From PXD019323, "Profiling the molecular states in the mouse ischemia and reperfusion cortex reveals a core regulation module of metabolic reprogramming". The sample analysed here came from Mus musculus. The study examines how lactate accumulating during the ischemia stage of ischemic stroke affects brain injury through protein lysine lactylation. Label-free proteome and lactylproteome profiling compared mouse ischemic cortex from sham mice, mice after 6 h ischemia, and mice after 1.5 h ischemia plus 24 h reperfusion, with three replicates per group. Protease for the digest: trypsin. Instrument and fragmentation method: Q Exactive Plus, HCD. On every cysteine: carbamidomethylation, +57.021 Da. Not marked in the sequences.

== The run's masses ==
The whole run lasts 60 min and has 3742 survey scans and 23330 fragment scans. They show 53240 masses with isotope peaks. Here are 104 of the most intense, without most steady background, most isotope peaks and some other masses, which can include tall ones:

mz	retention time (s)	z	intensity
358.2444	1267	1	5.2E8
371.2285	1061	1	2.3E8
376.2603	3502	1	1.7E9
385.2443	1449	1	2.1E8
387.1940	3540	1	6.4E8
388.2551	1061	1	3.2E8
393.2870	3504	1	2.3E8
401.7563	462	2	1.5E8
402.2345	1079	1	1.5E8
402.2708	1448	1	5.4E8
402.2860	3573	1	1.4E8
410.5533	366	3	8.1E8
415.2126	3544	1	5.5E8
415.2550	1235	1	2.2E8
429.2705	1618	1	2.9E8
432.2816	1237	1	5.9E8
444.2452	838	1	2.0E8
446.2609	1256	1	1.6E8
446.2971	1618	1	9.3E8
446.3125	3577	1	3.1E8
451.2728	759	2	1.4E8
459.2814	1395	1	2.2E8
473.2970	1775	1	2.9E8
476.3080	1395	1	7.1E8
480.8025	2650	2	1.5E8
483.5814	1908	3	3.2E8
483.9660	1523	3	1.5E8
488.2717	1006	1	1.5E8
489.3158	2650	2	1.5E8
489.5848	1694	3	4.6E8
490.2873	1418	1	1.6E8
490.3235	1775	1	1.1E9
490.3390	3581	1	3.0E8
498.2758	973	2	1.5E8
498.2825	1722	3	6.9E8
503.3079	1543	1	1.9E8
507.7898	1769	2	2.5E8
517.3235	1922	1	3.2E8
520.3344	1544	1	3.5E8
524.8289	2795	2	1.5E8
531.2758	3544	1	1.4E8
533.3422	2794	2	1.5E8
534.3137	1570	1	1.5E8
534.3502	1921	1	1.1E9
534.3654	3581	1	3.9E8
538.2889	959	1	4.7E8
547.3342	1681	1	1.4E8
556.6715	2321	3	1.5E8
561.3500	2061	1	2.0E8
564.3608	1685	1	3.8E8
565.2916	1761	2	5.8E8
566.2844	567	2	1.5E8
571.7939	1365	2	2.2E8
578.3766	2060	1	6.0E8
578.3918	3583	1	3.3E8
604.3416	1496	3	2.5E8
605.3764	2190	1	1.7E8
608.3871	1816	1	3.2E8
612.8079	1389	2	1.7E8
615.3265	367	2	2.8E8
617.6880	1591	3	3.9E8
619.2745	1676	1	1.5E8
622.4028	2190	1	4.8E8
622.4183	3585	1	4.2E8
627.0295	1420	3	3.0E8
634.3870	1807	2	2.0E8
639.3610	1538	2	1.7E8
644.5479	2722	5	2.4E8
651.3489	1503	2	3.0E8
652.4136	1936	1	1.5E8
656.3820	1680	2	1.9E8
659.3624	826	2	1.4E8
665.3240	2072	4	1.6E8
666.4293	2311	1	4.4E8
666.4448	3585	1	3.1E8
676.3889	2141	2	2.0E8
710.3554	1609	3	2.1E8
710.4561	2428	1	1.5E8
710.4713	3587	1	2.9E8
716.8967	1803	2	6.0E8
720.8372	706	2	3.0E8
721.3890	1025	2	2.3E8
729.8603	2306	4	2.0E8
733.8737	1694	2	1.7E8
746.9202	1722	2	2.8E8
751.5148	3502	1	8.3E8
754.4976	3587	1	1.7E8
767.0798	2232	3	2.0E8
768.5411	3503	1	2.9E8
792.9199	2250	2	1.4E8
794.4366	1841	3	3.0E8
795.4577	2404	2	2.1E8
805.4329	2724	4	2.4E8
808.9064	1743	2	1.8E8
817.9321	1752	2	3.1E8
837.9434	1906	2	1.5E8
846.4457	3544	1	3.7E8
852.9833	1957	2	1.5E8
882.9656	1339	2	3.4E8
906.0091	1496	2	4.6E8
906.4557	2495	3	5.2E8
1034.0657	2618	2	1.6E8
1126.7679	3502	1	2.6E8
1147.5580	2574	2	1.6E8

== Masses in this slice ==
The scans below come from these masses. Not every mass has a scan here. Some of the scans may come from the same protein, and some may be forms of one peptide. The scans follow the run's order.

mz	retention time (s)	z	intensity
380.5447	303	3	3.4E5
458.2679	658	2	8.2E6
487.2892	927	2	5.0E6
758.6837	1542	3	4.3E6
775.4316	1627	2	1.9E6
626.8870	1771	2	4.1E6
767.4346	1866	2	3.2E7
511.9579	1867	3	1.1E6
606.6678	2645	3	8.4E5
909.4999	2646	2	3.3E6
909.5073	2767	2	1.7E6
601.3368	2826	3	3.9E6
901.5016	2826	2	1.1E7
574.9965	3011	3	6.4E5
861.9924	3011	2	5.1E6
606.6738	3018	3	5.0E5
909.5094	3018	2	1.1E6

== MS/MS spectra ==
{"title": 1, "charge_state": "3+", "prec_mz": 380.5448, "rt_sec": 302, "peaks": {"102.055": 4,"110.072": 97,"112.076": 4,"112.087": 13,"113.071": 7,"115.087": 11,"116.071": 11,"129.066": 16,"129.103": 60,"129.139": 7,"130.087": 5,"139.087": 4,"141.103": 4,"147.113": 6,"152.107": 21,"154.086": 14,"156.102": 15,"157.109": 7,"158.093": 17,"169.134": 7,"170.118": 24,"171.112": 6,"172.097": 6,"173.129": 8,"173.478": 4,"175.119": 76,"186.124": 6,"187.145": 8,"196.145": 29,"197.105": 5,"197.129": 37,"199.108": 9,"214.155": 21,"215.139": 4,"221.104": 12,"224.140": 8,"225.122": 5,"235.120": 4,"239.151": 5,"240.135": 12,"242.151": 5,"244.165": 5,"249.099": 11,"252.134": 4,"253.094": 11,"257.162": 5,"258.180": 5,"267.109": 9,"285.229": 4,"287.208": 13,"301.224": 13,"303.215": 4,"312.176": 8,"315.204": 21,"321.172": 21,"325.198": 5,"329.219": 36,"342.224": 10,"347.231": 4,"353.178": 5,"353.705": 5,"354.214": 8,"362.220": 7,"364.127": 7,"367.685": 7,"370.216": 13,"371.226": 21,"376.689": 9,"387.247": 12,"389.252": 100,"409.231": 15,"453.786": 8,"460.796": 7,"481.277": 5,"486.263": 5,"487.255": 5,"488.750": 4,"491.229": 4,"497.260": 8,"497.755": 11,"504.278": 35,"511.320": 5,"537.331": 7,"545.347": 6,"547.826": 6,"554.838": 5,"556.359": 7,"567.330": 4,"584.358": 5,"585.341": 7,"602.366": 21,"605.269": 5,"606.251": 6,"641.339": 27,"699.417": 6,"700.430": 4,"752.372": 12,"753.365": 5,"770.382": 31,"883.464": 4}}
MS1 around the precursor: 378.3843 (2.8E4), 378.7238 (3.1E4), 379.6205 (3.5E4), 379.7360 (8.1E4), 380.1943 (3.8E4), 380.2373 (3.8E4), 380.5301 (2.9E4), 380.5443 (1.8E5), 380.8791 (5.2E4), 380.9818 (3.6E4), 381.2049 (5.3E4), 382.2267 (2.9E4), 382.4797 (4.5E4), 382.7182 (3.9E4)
Peptide call: KQIEHDK[hydroxyisobutyryl]R [fairly confident]
From: Rap1 GTPase-GDP dissociation stimulator 1 (Rap1gds1, E9Q912)
Fragment matches:
389.252 → y2
110.072 → imm. H
175.119 → y1
504.278 → y3
770.382 → y5
641.339 → y4
321.172 → y4++
158.093 → y1-NH3
112.087 → imm. R-NH3
240.135 → b2-NH3
752.372 → y5-H2O
497.755 → y7-NH3++
376.689 → y5-H2O++
497.260 → y7-H2O++
157.109 → y1-H2O
257.162 → b2
487.255 → y3-NH3
486.263 → y3-H2O
481.277 → b4-H2O
239.151 → b2-H2O
102.055 → imm. E
883.464 → y6

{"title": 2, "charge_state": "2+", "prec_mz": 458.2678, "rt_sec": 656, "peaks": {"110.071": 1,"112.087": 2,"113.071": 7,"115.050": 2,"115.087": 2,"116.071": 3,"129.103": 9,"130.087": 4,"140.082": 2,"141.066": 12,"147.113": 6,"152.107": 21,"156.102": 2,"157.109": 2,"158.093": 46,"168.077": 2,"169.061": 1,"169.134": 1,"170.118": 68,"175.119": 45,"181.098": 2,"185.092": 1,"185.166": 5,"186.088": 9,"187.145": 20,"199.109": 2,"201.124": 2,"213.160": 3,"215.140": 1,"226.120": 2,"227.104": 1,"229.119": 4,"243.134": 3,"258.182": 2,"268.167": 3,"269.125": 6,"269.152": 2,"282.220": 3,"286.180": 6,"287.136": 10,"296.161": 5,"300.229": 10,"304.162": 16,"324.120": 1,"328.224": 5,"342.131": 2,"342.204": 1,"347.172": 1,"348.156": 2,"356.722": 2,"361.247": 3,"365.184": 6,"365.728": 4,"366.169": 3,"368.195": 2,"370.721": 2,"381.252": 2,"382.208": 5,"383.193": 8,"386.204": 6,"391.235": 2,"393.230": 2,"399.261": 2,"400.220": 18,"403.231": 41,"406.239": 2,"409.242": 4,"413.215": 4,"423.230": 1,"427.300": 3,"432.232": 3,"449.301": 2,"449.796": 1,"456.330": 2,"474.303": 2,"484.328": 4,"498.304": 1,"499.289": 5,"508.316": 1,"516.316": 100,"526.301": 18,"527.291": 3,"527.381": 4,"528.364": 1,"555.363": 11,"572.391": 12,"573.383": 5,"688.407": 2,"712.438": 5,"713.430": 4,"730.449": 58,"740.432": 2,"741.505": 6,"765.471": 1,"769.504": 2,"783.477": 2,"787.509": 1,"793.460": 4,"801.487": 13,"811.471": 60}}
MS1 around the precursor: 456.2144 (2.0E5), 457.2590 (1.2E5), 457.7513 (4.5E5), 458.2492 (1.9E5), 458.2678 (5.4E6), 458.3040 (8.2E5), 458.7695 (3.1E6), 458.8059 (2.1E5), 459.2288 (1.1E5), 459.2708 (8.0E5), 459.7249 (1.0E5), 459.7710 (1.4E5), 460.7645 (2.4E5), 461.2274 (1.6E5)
Peptide call: NAK[hydroxyisobutyryl]LVER [fairly confident]
From: Rap1 GTPase-GDP dissociation stimulator 1 (Rap1gds1, E9Q912)
Fragment matches:
516.316 → y4
730.449 → y5
158.093 → a2
175.119 → y1
403.231 → y3
400.220 → b3
304.162 → y2
801.487 → y6
287.136 → y2-NH3
300.229 → internal K[hydroxyisobutyryl]L-CO
186.088 → b2
383.193 → b3-NH3
386.204 → y3-NH3
286.180 → internal AK[hydroxyisobutyryl]
382.208 → b3-H2O
712.438 → y5-H2O
185.166 → internal LV-CO
499.289 → y4-NH3
328.224 → internal K[hydroxyisobutyryl]L
365.728 → y5++
229.119 → internal VE
213.160 → internal LV
112.087 → imm. R-NH3
356.722 → y5-H2O++
783.477 → y6-H2O
258.182 → internal AK[hydroxyisobutyryl]-CO
157.109 → y1-H2O
399.261 → internal AK[hydroxyisobutyryl]L
201.124 → internal VE-CO
168.077 → b2-H2O
342.204 → internal LVE
169.061 → b2-NH3
498.304 → y4-H2O

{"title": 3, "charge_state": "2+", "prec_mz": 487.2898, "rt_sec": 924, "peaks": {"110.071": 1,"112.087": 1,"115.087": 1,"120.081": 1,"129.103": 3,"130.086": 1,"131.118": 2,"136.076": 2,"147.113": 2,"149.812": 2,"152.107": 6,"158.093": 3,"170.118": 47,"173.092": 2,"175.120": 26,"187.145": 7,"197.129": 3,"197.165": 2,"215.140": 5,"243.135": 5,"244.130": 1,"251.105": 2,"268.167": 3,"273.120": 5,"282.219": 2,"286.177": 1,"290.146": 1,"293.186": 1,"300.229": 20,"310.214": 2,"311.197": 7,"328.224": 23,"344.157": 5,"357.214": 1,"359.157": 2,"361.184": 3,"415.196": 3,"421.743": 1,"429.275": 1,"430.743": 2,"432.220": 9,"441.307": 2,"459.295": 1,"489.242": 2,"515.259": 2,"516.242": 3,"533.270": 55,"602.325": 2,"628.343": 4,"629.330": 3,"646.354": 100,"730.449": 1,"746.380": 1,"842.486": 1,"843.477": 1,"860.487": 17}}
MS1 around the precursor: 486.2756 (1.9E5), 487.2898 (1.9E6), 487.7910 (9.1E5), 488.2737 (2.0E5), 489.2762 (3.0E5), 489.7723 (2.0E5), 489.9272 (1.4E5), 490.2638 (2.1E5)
Peptide call: LK[hydroxyisobutyryl]ITAADR [fairly confident]
From: Rap1 GTPase-GDP dissociation stimulator 1 (Rap1gds1, E9Q912)
Fragment matches:
646.354 → y6
533.270 → y5
175.120 → y1
328.224 → b2
300.229 → a2
860.487 → y7
432.220 → y4
311.197 → b2-NH3
187.145 → internal IT-CO
215.140 → internal IT
273.120 → y2-NH3
344.157 → y3-NH3
628.343 → y6-H2O
158.093 → y1-NH3
268.167 → internal ITA-H2O
629.330 → y6-NH3
361.184 → y3
516.242 → y5-NH3
197.129 → internal IT-H2O
415.196 → y4-NH3
441.307 → b3
310.214 → b2-H2O
173.092 → internal TA
430.743 → y7++
359.157 → internal TAAD
515.259 → y5-H2O
244.130 → internal TAA
290.146 → y2
429.275 → internal K[hydroxyisobutyryl]IT
357.214 → internal ITAA
286.177 → internal ITA
421.743 → y7-H2O++
112.087 → imm. R-NH3

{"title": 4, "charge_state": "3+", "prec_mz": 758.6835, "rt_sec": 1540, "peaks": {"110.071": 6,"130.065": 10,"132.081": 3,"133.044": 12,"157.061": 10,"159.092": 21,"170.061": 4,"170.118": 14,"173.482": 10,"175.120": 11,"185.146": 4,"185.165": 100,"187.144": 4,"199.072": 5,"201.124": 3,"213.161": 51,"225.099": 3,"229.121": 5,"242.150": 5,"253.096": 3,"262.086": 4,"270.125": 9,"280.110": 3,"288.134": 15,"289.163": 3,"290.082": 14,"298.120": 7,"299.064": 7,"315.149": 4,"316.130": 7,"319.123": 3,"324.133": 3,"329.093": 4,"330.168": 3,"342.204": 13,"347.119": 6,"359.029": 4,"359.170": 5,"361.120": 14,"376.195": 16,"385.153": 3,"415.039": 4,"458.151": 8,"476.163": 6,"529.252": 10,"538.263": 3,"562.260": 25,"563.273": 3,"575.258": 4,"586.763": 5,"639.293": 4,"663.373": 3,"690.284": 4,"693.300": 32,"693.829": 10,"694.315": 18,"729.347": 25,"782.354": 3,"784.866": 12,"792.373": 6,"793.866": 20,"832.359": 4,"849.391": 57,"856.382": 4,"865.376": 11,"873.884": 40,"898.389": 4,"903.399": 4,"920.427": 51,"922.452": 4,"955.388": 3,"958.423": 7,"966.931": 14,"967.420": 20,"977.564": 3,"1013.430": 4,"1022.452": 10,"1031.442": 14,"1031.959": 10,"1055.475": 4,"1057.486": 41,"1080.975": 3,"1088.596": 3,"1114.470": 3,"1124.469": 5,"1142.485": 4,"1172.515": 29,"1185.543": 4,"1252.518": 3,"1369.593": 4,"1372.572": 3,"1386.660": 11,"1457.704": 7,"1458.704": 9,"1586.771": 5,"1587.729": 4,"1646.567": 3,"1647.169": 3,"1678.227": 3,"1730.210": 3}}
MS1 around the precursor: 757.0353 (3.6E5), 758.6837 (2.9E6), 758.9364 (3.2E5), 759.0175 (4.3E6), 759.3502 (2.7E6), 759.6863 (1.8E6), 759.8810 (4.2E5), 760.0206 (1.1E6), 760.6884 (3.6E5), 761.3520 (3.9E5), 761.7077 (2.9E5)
Peptide call: LVEWCEAK[hydroxyisobutyryl]DHAGVMGESNR [fairly confident]
From: Rap1 GTPase-GDP dissociation stimulator 1 (Rap1gds1, E9Q912)
Fragment matches:
185.165 → a2
849.391 → y8
213.161 → b2
920.427 → y9
1057.486 → y10
873.884 → y15++
693.300 → y6
1172.515 → y11
729.347 → y13++
562.260 → y5
159.092 → imm. W
793.866 → y14++
376.195 → y3
288.134 → internal EW-CO
1031.442 → y17++
361.120 → internal CEA
966.931 → y16++
290.082 → internal CE
342.204 → b3
133.044 → imm. C(cam)
784.866 → y14-H2O++
175.120 → y1
1386.660 → y12
865.376 → y15-NH3++
1022.452 → y17-H2O++
529.252 → y10++
693.829 → y12++
1458.704 → y13 isotope
458.151 → internal EWC-H2O
1457.704 → y13
298.120 → internal EW-H2O
316.130 → internal EW
958.423 → y16-NH3++
347.119 → internal WC
792.373 → y7
476.163 → internal EWC
110.071 → imm. H
359.170 → y3-NH3
586.763 → y11++
229.121 → internal VE
262.086 → internal CE-CO
903.399 → y9-NH3
832.359 → y8-NH3
225.099 → internal DH-CO
538.263 → internal AK[hydroxyisobutyryl]DH
201.124 → internal VE-CO
1080.975 → y18++
324.133 → internal DHA
330.168 → internal K[hydroxyisobutyryl]D
253.096 → internal DH
289.163 → y2
319.123 → internal WC-CO

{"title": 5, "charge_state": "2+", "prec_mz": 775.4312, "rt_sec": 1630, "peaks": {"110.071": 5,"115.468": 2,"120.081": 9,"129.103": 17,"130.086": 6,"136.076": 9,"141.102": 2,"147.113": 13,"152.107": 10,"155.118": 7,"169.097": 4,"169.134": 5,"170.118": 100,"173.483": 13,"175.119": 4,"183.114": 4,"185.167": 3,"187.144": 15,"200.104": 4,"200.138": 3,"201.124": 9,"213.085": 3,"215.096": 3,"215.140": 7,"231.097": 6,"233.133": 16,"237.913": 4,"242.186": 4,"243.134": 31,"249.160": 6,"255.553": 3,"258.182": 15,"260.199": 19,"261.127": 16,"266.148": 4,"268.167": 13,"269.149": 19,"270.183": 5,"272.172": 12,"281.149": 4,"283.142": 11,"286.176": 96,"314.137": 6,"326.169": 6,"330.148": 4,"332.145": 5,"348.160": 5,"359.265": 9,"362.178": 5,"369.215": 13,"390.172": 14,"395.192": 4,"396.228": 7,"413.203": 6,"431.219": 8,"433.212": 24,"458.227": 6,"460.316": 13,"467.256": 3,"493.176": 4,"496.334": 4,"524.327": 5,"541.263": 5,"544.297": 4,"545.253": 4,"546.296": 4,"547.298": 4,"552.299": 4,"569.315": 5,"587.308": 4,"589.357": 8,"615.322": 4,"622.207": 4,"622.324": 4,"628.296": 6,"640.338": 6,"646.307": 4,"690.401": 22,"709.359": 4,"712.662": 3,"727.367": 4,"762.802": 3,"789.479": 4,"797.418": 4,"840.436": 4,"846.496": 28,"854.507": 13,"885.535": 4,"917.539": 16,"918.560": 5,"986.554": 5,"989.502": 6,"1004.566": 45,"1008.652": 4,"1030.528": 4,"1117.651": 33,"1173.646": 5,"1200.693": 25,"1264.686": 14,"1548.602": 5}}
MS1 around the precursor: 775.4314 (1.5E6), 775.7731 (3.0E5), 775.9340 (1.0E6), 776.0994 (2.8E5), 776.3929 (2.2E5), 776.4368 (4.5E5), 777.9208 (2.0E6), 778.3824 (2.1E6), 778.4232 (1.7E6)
Peptide call: AK[hydroxyisobutyryl]M[Oxidation]LSAGVTETVLK [fairly confident]
From: Rap1 GTPase-GDP dissociation stimulator 1 (Rap1gds1, E9Q912)
Fragment matches:
286.176 → b2
1004.566 → y10
1117.651 → y11
846.496 → y8
1200.693 → y12-CH4SO
433.212 → b3
690.401 → y6
260.199 → y2
269.149 → b2-NH3
129.103 → y1-H2O
917.539 → y9
261.127 → internal M[Oxidation]L
233.133 → internal M[Oxidation]L-CO
258.182 → a2
1264.686 → y12
147.113 → y1
268.167 → b2-H2O
460.316 → y4
369.215 → b3-CH4SO
359.265 → y3
201.124 → internal LS
589.357 → y5
130.086 → y1-NH3
314.137 → internal TET-H2O
231.097 → internal TE
332.145 → internal TET
362.178 → internal K[hydroxyisobutyryl]M[Oxidation]
986.554 → y10-H2O
348.160 → internal M[Oxidation]LS
789.479 → y7
330.148 → internal M[Oxidation]LS-H2O
546.296 → b4
183.114 → internal LS-H2O
615.322 → b5-H2O
242.186 → y2-H2O

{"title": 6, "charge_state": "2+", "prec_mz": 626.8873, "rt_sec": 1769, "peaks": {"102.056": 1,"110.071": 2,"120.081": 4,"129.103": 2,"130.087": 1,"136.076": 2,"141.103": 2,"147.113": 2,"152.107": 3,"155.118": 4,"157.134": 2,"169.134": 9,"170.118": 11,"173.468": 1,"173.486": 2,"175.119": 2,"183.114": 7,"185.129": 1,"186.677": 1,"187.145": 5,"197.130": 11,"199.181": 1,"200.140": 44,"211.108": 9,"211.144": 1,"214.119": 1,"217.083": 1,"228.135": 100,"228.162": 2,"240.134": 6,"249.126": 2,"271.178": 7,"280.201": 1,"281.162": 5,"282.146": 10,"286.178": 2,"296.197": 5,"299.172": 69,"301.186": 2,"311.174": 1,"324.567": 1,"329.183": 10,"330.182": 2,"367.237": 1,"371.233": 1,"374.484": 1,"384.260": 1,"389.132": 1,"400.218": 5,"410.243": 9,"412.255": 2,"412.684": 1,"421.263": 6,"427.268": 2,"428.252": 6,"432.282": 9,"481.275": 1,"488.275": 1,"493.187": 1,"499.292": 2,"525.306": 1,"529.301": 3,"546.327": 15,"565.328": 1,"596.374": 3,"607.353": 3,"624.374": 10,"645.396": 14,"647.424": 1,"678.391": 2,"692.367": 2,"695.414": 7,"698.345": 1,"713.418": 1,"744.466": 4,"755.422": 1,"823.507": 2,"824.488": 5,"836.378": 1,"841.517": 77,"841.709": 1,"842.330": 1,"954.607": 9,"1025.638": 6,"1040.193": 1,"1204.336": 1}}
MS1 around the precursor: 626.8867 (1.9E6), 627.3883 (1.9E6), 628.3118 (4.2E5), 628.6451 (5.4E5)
Peptide call: NLAIPVVNK[hydroxyisobutyryl]AK [fairly confident]
From: Rap1 GTPase-GDP dissociation stimulator 1 (Rap1gds1, E9Q912)
Fragment matches:
228.135 → b2
841.517 → y7
299.172 → b3
200.140 → a2
546.327 → y4
645.396 → y5
197.130 → internal PV
624.374 → internal PVVNK[hydroxyisobutyryl]
329.183 → internal NK[hydroxyisobutyryl]
282.146 → b3-NH3
169.134 → internal PV-CO
432.282 → y3
954.607 → y8
211.108 → b2-NH3
410.243 → internal PVVN
695.414 → internal PVVNK[hydroxyisobutyryl]A
271.178 → a3
1025.638 → y9
421.263 → y7++
428.252 → internal VNK[hydroxyisobutyryl]
824.488 → y7-NH3
400.218 → internal NK[hydroxyisobutyryl]A
281.162 → b3-H2O
296.197 → internal PVV
744.466 → y6
529.301 → y4-NH3
129.103 → y1-H2O
157.134 → internal LA-CO
147.113 → y1
499.292 → internal VNK[hydroxyisobutyryl]A
412.255 → b4
301.186 → internal NK[hydroxyisobutyryl]-CO
286.178 → internal K[hydroxyisobutyryl]A
214.119 → internal VN
211.144 → internal IP
185.129 → internal LA
130.087 → y1-NH3
384.260 → a4

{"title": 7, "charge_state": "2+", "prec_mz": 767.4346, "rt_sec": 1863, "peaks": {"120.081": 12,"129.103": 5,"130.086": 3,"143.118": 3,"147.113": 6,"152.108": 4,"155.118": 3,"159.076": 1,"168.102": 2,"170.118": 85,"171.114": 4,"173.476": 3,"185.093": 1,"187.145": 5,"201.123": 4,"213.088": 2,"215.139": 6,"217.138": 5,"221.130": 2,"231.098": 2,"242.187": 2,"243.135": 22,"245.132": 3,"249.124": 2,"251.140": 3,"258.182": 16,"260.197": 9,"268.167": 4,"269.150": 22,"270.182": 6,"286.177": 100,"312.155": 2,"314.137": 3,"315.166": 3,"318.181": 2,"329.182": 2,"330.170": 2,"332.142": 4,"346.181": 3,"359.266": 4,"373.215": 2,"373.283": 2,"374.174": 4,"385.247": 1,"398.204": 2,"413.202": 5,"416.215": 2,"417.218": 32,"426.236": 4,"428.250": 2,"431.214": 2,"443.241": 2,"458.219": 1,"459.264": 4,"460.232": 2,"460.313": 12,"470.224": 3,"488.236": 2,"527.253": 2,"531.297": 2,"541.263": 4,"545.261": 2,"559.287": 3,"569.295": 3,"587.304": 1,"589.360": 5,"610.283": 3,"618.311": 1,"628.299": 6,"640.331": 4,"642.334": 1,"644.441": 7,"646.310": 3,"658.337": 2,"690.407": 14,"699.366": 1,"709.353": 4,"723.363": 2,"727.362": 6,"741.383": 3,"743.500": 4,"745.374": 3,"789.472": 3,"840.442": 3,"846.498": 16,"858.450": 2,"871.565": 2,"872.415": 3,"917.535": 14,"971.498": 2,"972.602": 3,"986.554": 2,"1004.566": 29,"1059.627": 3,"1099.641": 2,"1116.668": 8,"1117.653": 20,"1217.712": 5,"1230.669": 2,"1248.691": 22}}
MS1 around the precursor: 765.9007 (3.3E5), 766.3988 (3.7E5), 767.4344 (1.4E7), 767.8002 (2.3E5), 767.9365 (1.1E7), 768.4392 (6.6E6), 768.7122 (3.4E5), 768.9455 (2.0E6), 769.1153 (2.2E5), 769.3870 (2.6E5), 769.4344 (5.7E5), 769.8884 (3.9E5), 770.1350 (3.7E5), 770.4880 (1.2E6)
Relative to scan 5, the neutral mass is about 15.99 Da lighter. Shared peaks include that scan's y4, y5, y6, y7, y8, y9, y10 and y11. Shifted by that mass: that scan's b3 to 417.218, y12 to 1248.691.
Peptide call: AK[hydroxyisobutyryl]MLSAGVTETVLK [fairly confident]
From: Rap1 GTPase-GDP dissociation stimulator 1 (Rap1gds1, E9Q912)
Fragment matches:
286.177 → b2
417.218 → b3
1004.566 → y10
269.150 → b2-NH3
1248.691 → y12
1117.653 → y11
846.498 → y8
258.182 → a2
690.407 → y6
917.535 → y9
460.313 → y4
260.197 → y2
147.113 → y1
589.360 → y5
217.138 → internal ML-CO
129.103 → y1-H2O
359.266 → y3
268.167 → b2-H2O
201.123 → internal LS
459.264 → y9++
130.086 → y1-NH3
789.472 → y7
346.181 → internal K[hydroxyisobutyryl]M
315.166 → internal SAGV
245.132 → internal ML
231.098 → internal TE
1099.641 → y11-H2O
330.170 → internal VTE
242.187 → y2-H2O
1230.669 → y12-H2O
431.214 → internal VTET
329.182 → internal LSAG
213.088 → internal TE-H2O
986.554 → y10-H2O
312.155 → internal VTE-H2O
159.076 → internal SA

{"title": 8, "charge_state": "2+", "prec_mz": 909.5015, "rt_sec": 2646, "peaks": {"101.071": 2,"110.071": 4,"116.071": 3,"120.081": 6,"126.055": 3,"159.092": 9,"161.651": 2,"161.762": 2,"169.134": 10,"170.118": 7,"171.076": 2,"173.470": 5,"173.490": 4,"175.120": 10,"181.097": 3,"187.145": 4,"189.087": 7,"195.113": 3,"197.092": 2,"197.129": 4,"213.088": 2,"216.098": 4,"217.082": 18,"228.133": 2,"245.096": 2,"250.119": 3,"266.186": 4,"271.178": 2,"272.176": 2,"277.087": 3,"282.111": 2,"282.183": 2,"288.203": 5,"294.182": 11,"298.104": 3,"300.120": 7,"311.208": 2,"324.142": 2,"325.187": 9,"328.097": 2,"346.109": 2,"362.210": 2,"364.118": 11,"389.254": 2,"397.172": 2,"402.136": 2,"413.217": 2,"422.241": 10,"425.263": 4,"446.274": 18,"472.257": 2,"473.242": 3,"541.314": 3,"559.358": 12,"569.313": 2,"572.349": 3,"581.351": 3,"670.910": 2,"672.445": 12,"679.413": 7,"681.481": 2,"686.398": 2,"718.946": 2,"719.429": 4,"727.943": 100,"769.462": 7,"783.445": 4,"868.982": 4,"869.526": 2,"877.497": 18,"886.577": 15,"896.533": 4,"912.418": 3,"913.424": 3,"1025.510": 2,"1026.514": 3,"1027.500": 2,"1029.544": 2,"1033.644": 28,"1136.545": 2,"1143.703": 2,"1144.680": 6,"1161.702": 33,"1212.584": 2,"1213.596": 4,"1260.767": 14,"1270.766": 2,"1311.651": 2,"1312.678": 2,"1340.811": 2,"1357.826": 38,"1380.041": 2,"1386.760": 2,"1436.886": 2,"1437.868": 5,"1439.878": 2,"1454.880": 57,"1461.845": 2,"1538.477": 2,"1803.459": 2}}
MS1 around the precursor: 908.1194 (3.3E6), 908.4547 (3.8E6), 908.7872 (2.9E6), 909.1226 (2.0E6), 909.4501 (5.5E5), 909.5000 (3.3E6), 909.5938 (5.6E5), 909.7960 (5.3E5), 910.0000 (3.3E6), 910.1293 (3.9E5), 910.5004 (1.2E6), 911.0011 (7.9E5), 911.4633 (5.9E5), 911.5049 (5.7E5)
Peptide call: SEM[Oxidation]PPVQFK[hydroxyisobutyryl]LLGTLR [fairly confident]
From: Rap1 GTPase-GDP dissociation stimulator 1 (Rap1gds1, E9Q912)
Fragment matches:
727.943 → y12++
1454.880 → y12
1357.826 → y11
1161.702 → y9
1033.644 → y8
877.497 → p-CH4SO++
217.082 → b2
446.274 → y4
886.577 → y7
1260.767 → y10
559.358 → y5
672.445 → y6
294.182 → internal PPV
364.118 → b3
175.120 → y1
169.134 → internal PV-CO
422.241 → internal PPVQ
325.187 → internal PVQ
300.120 → b3-CH4SO
679.413 → y11++
189.087 → a2
1144.680 → y9-NH3
120.081 → imm. F
288.203 → y2
197.129 → internal PV
719.429 → y12-NH3++
783.445 → internal PPVQFK[hydroxyisobutyryl]
572.349 → y9-H2O++
277.087 → internal EM[Oxidation]
195.113 → internal PP
581.351 → y9++
362.210 → internal FK[hydroxyisobutyryl]
346.109 → b3-H2O
228.133 → internal VQ
389.254 → y3
271.178 → y2-NH3
569.313 → internal PPVQF
397.172 → b4-CH4SO
472.257 → internal PVQF
245.096 → internal M[Oxidation]P
101.071 → imm. Q
1143.703 → y9-H2O
1340.811 → y11-NH3

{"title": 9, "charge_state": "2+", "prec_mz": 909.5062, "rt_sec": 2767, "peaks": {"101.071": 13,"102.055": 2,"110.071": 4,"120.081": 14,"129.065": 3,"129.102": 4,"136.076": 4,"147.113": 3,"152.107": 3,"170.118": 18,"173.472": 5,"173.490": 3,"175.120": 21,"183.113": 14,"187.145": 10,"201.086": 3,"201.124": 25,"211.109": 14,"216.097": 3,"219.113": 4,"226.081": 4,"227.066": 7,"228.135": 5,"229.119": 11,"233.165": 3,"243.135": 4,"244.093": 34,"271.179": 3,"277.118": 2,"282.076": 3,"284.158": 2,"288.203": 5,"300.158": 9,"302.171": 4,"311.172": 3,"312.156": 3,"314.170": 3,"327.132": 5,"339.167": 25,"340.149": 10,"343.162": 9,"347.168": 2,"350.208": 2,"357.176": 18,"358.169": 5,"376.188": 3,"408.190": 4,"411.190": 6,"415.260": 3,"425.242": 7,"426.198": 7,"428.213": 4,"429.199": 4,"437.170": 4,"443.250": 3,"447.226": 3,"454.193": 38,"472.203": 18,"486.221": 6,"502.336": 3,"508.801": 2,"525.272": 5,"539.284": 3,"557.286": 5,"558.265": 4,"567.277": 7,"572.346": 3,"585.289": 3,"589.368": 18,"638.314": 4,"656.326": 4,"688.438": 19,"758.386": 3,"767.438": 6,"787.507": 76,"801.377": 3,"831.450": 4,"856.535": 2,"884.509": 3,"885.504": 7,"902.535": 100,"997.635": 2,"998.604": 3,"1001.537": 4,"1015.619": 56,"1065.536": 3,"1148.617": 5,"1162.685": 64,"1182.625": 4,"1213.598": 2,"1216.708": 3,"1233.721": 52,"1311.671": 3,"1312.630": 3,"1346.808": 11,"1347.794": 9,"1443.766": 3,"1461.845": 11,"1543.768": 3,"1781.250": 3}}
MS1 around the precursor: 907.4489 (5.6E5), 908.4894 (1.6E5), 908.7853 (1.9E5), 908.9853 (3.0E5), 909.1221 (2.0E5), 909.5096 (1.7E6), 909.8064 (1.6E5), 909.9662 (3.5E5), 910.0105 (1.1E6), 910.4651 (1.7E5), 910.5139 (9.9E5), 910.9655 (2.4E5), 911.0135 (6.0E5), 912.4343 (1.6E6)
Peptide call: EVQDLAFLDVVSK[hydroxyisobutyryl]LR [fairly confident]
From: Rap1 GTPase-GDP dissociation stimulator 1 (Rap1gds1, E9Q912)
Fragment matches:
902.535 → y7
787.507 → y6
1162.685 → y9
1015.619 → y8
1233.721 → y10
454.193 → b4-H2O
244.093 → internal QD
201.124 → a2
339.167 → b3-H2O
175.120 → y1
688.438 → y5
589.368 → y4
472.203 → b4
357.176 → b3
120.081 → imm. F
211.109 → b2-H2O
101.071 → imm. Q
1461.845 → y12
1346.808 → y11
229.119 → b2
340.149 → b3-NH3
300.158 → internal DLA
343.162 → internal VQD
567.277 → b5-H2O
885.504 → y7-NH3
288.203 → y2
228.135 → internal VQ
638.314 → b6-H2O
428.213 → internal QDLA
656.326 → b6
219.113 → internal AF
302.171 → internal SK[hydroxyisobutyryl]
271.179 → y2-NH3
216.097 → internal QD-CO
314.170 → internal DVV
502.336 → y3
572.346 → y4-NH3
447.226 → internal DLAF
585.289 → b5
376.188 → internal FLD
102.055 → a1

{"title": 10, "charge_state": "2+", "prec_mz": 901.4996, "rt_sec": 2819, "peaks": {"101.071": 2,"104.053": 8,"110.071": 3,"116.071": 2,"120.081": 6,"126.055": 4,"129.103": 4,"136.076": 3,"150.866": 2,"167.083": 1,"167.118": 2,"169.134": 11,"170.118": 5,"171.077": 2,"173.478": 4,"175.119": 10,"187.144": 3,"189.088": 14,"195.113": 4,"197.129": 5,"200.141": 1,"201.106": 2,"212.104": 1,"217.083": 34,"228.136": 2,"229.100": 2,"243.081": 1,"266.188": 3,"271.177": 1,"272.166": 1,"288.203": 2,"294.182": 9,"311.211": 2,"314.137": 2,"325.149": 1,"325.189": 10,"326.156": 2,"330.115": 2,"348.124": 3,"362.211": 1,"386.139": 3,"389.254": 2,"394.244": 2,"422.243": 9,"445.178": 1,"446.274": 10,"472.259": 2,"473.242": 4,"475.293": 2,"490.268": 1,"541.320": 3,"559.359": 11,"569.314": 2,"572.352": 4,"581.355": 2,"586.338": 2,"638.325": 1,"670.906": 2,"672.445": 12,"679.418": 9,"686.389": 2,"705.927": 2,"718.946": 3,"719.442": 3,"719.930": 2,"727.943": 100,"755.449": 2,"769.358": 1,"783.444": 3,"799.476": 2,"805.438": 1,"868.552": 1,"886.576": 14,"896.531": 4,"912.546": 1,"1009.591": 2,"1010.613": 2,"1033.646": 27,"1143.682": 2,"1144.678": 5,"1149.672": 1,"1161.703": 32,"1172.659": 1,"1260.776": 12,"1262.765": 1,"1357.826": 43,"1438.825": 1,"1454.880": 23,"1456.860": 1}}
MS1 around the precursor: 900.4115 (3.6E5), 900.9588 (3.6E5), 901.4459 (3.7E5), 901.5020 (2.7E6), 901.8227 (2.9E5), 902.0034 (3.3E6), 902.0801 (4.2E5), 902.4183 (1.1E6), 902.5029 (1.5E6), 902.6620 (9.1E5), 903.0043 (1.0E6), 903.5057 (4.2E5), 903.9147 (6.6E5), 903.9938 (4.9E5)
Compared with scan 8, the neutral mass is about 16.00 Da lighter. The peaks in common include that scan's y8, y9, y9++, y10, y11, y11++, y12 and y12++. Shifted by that mass: that scan's b3 to 348.124.
Peptide call: SEMPPVQFK[hydroxyisobutyryl]LLGTLR [fairly confident]
From: Rap1 GTPase-GDP dissociation stimulator 1 (Rap1gds1, E9Q912)
Fragment matches:
727.943 → y12++
1357.826 → y11
217.083 → b2
1161.703 → y9
1033.646 → y8
1454.880 → y12
886.576 → y7
189.088 → a2
1260.776 → y10
672.445 → y6
169.134 → internal PV-CO
559.359 → y5
175.119 → y1
446.274 → y4
325.189 → internal PVQ
294.182 → internal PPV
679.418 → y11++
422.243 → internal PPVQ
104.053 → imm. M
120.081 → imm. F
197.129 → internal PV
1144.678 → y9-NH3
572.352 → y9-H2O++
195.113 → internal PP
783.444 → internal PPVQFK[hydroxyisobutyryl]
348.124 → b3
686.389 → internal PVQFK[hydroxyisobutyryl]
569.314 → internal PPVQF
201.106 → internal MP-CO
228.136 → internal VQ
472.259 → internal PVQF
670.906 → y11-NH3++
101.071 → imm. Q
288.203 → y2
167.118 → internal PP-CO
330.115 → b3-H2O
581.355 → y9++
799.476 → internal PVQFK[hydroxyisobutyryl]L
389.254 → y3
326.156 → internal MPP
475.293 → internal FK[hydroxyisobutyryl]L
229.100 → internal MP
362.211 → internal FK[hydroxyisobutyryl]
445.178 → b4
490.268 → internal QFK[hydroxyisobutyryl]
200.141 → internal VQ-CO
271.177 → y2-NH3
805.438 → b14-H2O++
769.358 → b7

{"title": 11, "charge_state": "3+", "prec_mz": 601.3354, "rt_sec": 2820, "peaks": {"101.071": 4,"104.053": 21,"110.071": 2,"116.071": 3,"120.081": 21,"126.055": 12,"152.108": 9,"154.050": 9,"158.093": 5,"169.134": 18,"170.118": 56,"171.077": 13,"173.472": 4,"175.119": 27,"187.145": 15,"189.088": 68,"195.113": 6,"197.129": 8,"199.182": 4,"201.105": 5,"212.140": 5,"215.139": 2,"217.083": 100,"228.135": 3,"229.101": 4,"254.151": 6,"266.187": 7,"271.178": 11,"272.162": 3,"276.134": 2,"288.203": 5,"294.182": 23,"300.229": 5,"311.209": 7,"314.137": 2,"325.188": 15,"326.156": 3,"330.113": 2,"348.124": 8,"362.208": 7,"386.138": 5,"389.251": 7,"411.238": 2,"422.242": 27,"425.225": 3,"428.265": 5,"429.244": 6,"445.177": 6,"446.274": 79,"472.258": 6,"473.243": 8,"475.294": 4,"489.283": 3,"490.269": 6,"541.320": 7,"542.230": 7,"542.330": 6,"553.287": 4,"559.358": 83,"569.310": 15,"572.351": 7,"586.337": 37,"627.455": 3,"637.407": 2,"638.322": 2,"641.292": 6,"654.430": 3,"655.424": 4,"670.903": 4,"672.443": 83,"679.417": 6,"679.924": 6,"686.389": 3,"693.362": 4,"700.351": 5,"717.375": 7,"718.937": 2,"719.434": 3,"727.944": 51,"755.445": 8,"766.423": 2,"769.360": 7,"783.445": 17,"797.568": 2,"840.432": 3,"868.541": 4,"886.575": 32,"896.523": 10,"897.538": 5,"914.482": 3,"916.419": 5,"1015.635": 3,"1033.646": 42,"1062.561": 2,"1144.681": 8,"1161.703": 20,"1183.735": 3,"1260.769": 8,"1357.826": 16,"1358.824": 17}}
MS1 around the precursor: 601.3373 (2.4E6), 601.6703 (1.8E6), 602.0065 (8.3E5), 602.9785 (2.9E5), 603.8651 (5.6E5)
The same neutral mass as scan 10, in a different charge state and at about the same time. The peaks in common include scan 10's y6, y7, y8, y9, y10, y11, y11++ and y12++.
Peptide call: SEMPPVQFK[hydroxyisobutyryl]LLGTLR [fairly confident]
From: Rap1 GTPase-GDP dissociation stimulator 1 (Rap1gds1, E9Q912)
Fragment matches:
217.083 → b2
559.358 → y5
672.443 → y6
446.274 → y4
189.088 → a2
727.944 → y12++
1033.646 → y8
886.575 → y7
422.242 → internal PPVQ
175.119 → y1
294.182 → internal PPV
120.081 → imm. F
104.053 → imm. M
1161.703 → y9
169.134 → internal PV-CO
783.445 → internal PPVQFK[hydroxyisobutyryl]
1358.824 → y11 isotope
1357.826 → y11
569.310 → internal PPVQF
325.188 → internal PVQ
187.145 → internal TL-CO
271.178 → y2-NH3
348.124 → b3
1260.769 → y10
197.129 → internal PV
1144.681 → y9-NH3
389.251 → y3
542.230 → b5
769.360 → b7
362.208 → internal FK[hydroxyisobutyryl]
572.351 → y9-H2O++
542.330 → y5-NH3
195.113 → internal PP
445.177 → b4
679.924 → y11++ isotope
490.269 → internal QFK[hydroxyisobutyryl]
429.244 → y4-NH3
254.151 → internal LGT-H2O
472.258 → internal PVQF
679.417 → y11++
288.203 → y2
916.419 → b8
158.093 → y1-NH3
201.105 → internal MP-CO
428.265 → y4-H2O
101.071 → imm. Q
475.294 → internal FK[hydroxyisobutyryl]L
670.903 → y11-NH3++
229.101 → internal MP
272.162 → internal LGT
228.135 → internal VQ
1015.635 → y8-H2O
686.389 → internal PVQFK[hydroxyisobutyryl]
719.434 → y12-NH3++
425.225 → internal MPPV
326.156 → internal MPP
654.430 → y6-H2O
330.113 → b3-H2O
215.139 → internal TL
718.937 → y12-H2O++
276.134 → internal QF

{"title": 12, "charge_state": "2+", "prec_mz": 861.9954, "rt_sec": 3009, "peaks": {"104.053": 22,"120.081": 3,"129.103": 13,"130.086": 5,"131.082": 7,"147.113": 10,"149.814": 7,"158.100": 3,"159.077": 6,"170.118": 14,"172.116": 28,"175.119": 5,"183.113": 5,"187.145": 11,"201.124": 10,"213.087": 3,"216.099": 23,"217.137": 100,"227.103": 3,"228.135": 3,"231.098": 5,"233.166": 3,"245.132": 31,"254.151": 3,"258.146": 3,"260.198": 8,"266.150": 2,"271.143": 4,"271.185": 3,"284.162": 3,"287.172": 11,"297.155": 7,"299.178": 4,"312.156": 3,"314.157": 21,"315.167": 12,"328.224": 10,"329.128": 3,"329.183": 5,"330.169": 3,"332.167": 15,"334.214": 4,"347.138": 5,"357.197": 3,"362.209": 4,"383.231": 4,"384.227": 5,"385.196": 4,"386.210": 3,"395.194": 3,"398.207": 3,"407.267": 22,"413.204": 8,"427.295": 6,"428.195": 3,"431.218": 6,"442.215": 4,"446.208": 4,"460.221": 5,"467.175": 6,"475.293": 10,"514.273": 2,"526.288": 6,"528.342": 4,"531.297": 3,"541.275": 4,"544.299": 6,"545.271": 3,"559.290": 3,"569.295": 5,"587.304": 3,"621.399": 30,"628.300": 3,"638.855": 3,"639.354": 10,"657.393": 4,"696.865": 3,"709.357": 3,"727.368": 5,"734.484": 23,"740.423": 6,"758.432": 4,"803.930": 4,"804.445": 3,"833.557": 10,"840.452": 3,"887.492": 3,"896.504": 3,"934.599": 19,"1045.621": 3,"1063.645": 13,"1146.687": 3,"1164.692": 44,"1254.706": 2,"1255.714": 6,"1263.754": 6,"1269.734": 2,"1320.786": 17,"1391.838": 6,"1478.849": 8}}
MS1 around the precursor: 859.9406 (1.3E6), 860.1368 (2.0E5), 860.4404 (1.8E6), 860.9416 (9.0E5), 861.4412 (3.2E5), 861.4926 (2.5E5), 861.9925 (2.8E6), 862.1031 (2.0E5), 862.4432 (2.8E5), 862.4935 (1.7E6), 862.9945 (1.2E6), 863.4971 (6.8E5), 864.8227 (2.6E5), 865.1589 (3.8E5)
Peptide call: MLSAGVTETVLK[hydroxyisobutyryl]FLK [fairly confident]
From: Rap1 GTPase-GDP dissociation stimulator 1 (Rap1gds1, E9Q912)
Fragment matches:
217.137 → a2
1164.692 → y9
245.132 → b2
621.399 → y4
216.099 → internal SAG
734.484 → y5
407.267 → y3
104.053 → imm. M
314.157 → b3-H2O
934.599 → y7
1320.786 → y11
332.167 → b3
129.103 → y1-H2O
1063.645 → y8
315.167 → internal SAGV
201.124 → internal LS
147.113 → y1
475.293 → internal LK[hydroxyisobutyryl]F
833.557 → y6
328.224 → internal LK[hydroxyisobutyryl]
260.198 → y2
1478.849 → y13
131.082 → internal SA-CO
159.077 → internal SA
427.295 → internal VLK[hydroxyisobutyryl]
1263.754 → y10
431.218 → internal VTET
460.221 → b5
130.086 → y1-NH3
183.113 → internal LS-H2O
231.098 → internal TE
329.183 → internal LSAG
541.275 → b6-H2O
362.209 → internal K[hydroxyisobutyryl]F
334.214 → internal K[hydroxyisobutyryl]F-CO
528.342 → internal TVLK[hydroxyisobutyryl]
385.196 → b4-H2O
442.215 → b5-H2O
258.146 → internal GVT
228.135 → internal AGV
531.297 → a6
312.156 → internal VTE-H2O
120.081 → imm. F
559.290 → b6
1146.687 → y9-H2O
1045.621 → y8-H2O
330.169 → internal VTE
213.087 → internal TE-H2O

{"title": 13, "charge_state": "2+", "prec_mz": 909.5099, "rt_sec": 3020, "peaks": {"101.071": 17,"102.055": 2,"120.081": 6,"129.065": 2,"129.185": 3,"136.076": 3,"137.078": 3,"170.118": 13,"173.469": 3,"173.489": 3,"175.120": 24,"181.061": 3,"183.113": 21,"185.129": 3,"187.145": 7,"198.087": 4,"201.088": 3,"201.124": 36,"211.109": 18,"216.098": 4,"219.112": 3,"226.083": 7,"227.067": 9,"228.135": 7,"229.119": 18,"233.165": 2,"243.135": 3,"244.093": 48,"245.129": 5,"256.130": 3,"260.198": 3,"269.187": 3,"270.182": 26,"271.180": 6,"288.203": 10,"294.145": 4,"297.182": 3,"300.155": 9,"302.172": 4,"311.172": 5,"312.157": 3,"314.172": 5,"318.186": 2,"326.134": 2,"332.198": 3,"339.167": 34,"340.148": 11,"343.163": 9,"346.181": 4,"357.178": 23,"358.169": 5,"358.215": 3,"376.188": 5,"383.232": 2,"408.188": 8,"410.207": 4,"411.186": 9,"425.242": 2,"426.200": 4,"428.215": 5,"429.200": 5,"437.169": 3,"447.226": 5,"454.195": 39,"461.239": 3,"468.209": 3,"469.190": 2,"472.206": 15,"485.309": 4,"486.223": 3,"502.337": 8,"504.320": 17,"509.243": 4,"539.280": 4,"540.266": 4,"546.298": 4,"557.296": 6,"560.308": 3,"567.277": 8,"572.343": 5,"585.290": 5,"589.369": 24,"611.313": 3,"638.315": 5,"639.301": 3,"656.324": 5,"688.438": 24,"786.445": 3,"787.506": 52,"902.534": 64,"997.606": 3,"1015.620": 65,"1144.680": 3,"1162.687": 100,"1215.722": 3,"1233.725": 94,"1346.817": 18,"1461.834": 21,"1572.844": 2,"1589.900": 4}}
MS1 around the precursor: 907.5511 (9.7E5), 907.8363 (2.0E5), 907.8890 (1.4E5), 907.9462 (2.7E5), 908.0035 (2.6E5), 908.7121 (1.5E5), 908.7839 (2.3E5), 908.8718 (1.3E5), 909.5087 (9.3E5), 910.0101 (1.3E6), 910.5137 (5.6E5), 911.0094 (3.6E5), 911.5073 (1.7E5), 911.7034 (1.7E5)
Same precursor as scan 9, but 4 min later. Recurring here: that scan's y5, y6, y7, y8, y9, y10, y11 and y12.
Peptide call: EVQDLAFLDVVSK[hydroxyisobutyryl]LR [fairly confident]
From: Rap1 GTPase-GDP dissociation stimulator 1 (Rap1gds1, E9Q912)
Fragment matches:
1162.687 → y9
1233.725 → y10
1015.620 → y8
902.534 → y7
787.506 → y6
244.093 → internal QD
454.195 → b4-H2O
201.124 → a2
339.167 → b3-H2O
589.369 → y4
688.438 → y5
175.120 → y1
357.178 → b3
1461.834 → y12
211.109 → b2-H2O
1346.817 → y11
229.119 → b2
101.071 → imm. Q
472.206 → b4
340.148 → b3-NH3
288.203 → y2
343.163 → internal VQD
300.155 → internal DLA
567.277 → b5-H2O
502.337 → y3
228.135 → internal VQ
271.180 → y2-NH3
557.296 → a5
120.081 → imm. F
638.315 → b6-H2O
376.188 → internal FLD
428.215 → internal QDLA
585.290 → b5
447.226 → internal DLAF
656.324 → b6
314.172 → internal DVV
572.343 → y4-NH3
302.172 → internal SK[hydroxyisobutyryl]
485.309 → y3-NH3
216.098 → internal QD-CO
1589.900 → y13
1215.722 → y10-H2O
786.445 → y13-H2O++
185.129 → internal LA
332.198 → internal LAF
997.606 → y8-H2O
639.301 → b6-NH3
219.112 → internal AF
1144.680 → y9-H2O
102.055 → a1

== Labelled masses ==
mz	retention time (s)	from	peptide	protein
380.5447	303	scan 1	KQIEHDK[hydroxyisobutyryl]R	Rap1gds1
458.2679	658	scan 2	NAK[hydroxyisobutyryl]LVER	Rap1gds1
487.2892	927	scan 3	LK[hydroxyisobutyryl]ITAADR	Rap1gds1
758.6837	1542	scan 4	LVEWCEAK[hydroxyisobutyryl]DHAGVMGESNR	Rap1gds1
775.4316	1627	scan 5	AK[hydroxyisobutyryl]M[Oxidation]LSAGVTETVLK	Rap1gds1
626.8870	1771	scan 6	NLAIPVVNK[hydroxyisobutyryl]AK	Rap1gds1
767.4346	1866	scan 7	AK[hydroxyisobutyryl]MLSAGVTETVLK	Rap1gds1
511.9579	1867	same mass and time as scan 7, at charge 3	AK[hydroxyisobutyryl]MLSAGVTETVLK	Rap1gds1
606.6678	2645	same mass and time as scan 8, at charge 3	SEM[Oxidation]PPVQFK[hydroxyisobutyryl]LLGTLR	Rap1gds1
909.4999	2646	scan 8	SEM[Oxidation]PPVQFK[hydroxyisobutyryl]LLGTLR	Rap1gds1
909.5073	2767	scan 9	EVQDLAFLDVVSK[hydroxyisobutyryl]LR	Rap1gds1
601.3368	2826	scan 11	SEMPPVQFK[hydroxyisobutyryl]LLGTLR	Rap1gds1
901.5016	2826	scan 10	SEMPPVQFK[hydroxyisobutyryl]LLGTLR	Rap1gds1
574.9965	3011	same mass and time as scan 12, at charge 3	MLSAGVTETVLK[hydroxyisobutyryl]FLK	Rap1gds1
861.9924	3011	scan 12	MLSAGVTETVLK[hydroxyisobutyryl]FLK	Rap1gds1
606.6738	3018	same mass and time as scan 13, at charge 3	EVQDLAFLDVVSK[hydroxyisobutyryl]LR	Rap1gds1
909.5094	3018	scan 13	EVQDLAFLDVVSK[hydroxyisobutyryl]LR	Rap1gds1

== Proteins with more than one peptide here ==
- Scans 1, 2, 3, 4, 5, 6, 7, 8, 9, 10, 11, 12 and 13: 9 peptides of Rap1 GTPase-GDP dissociation stimulator 1 (Rap1gds1, E9Q912). These scans cover residues 11-18, 234-241, 387-427, 443-468 and 571-585 of its 607 residues.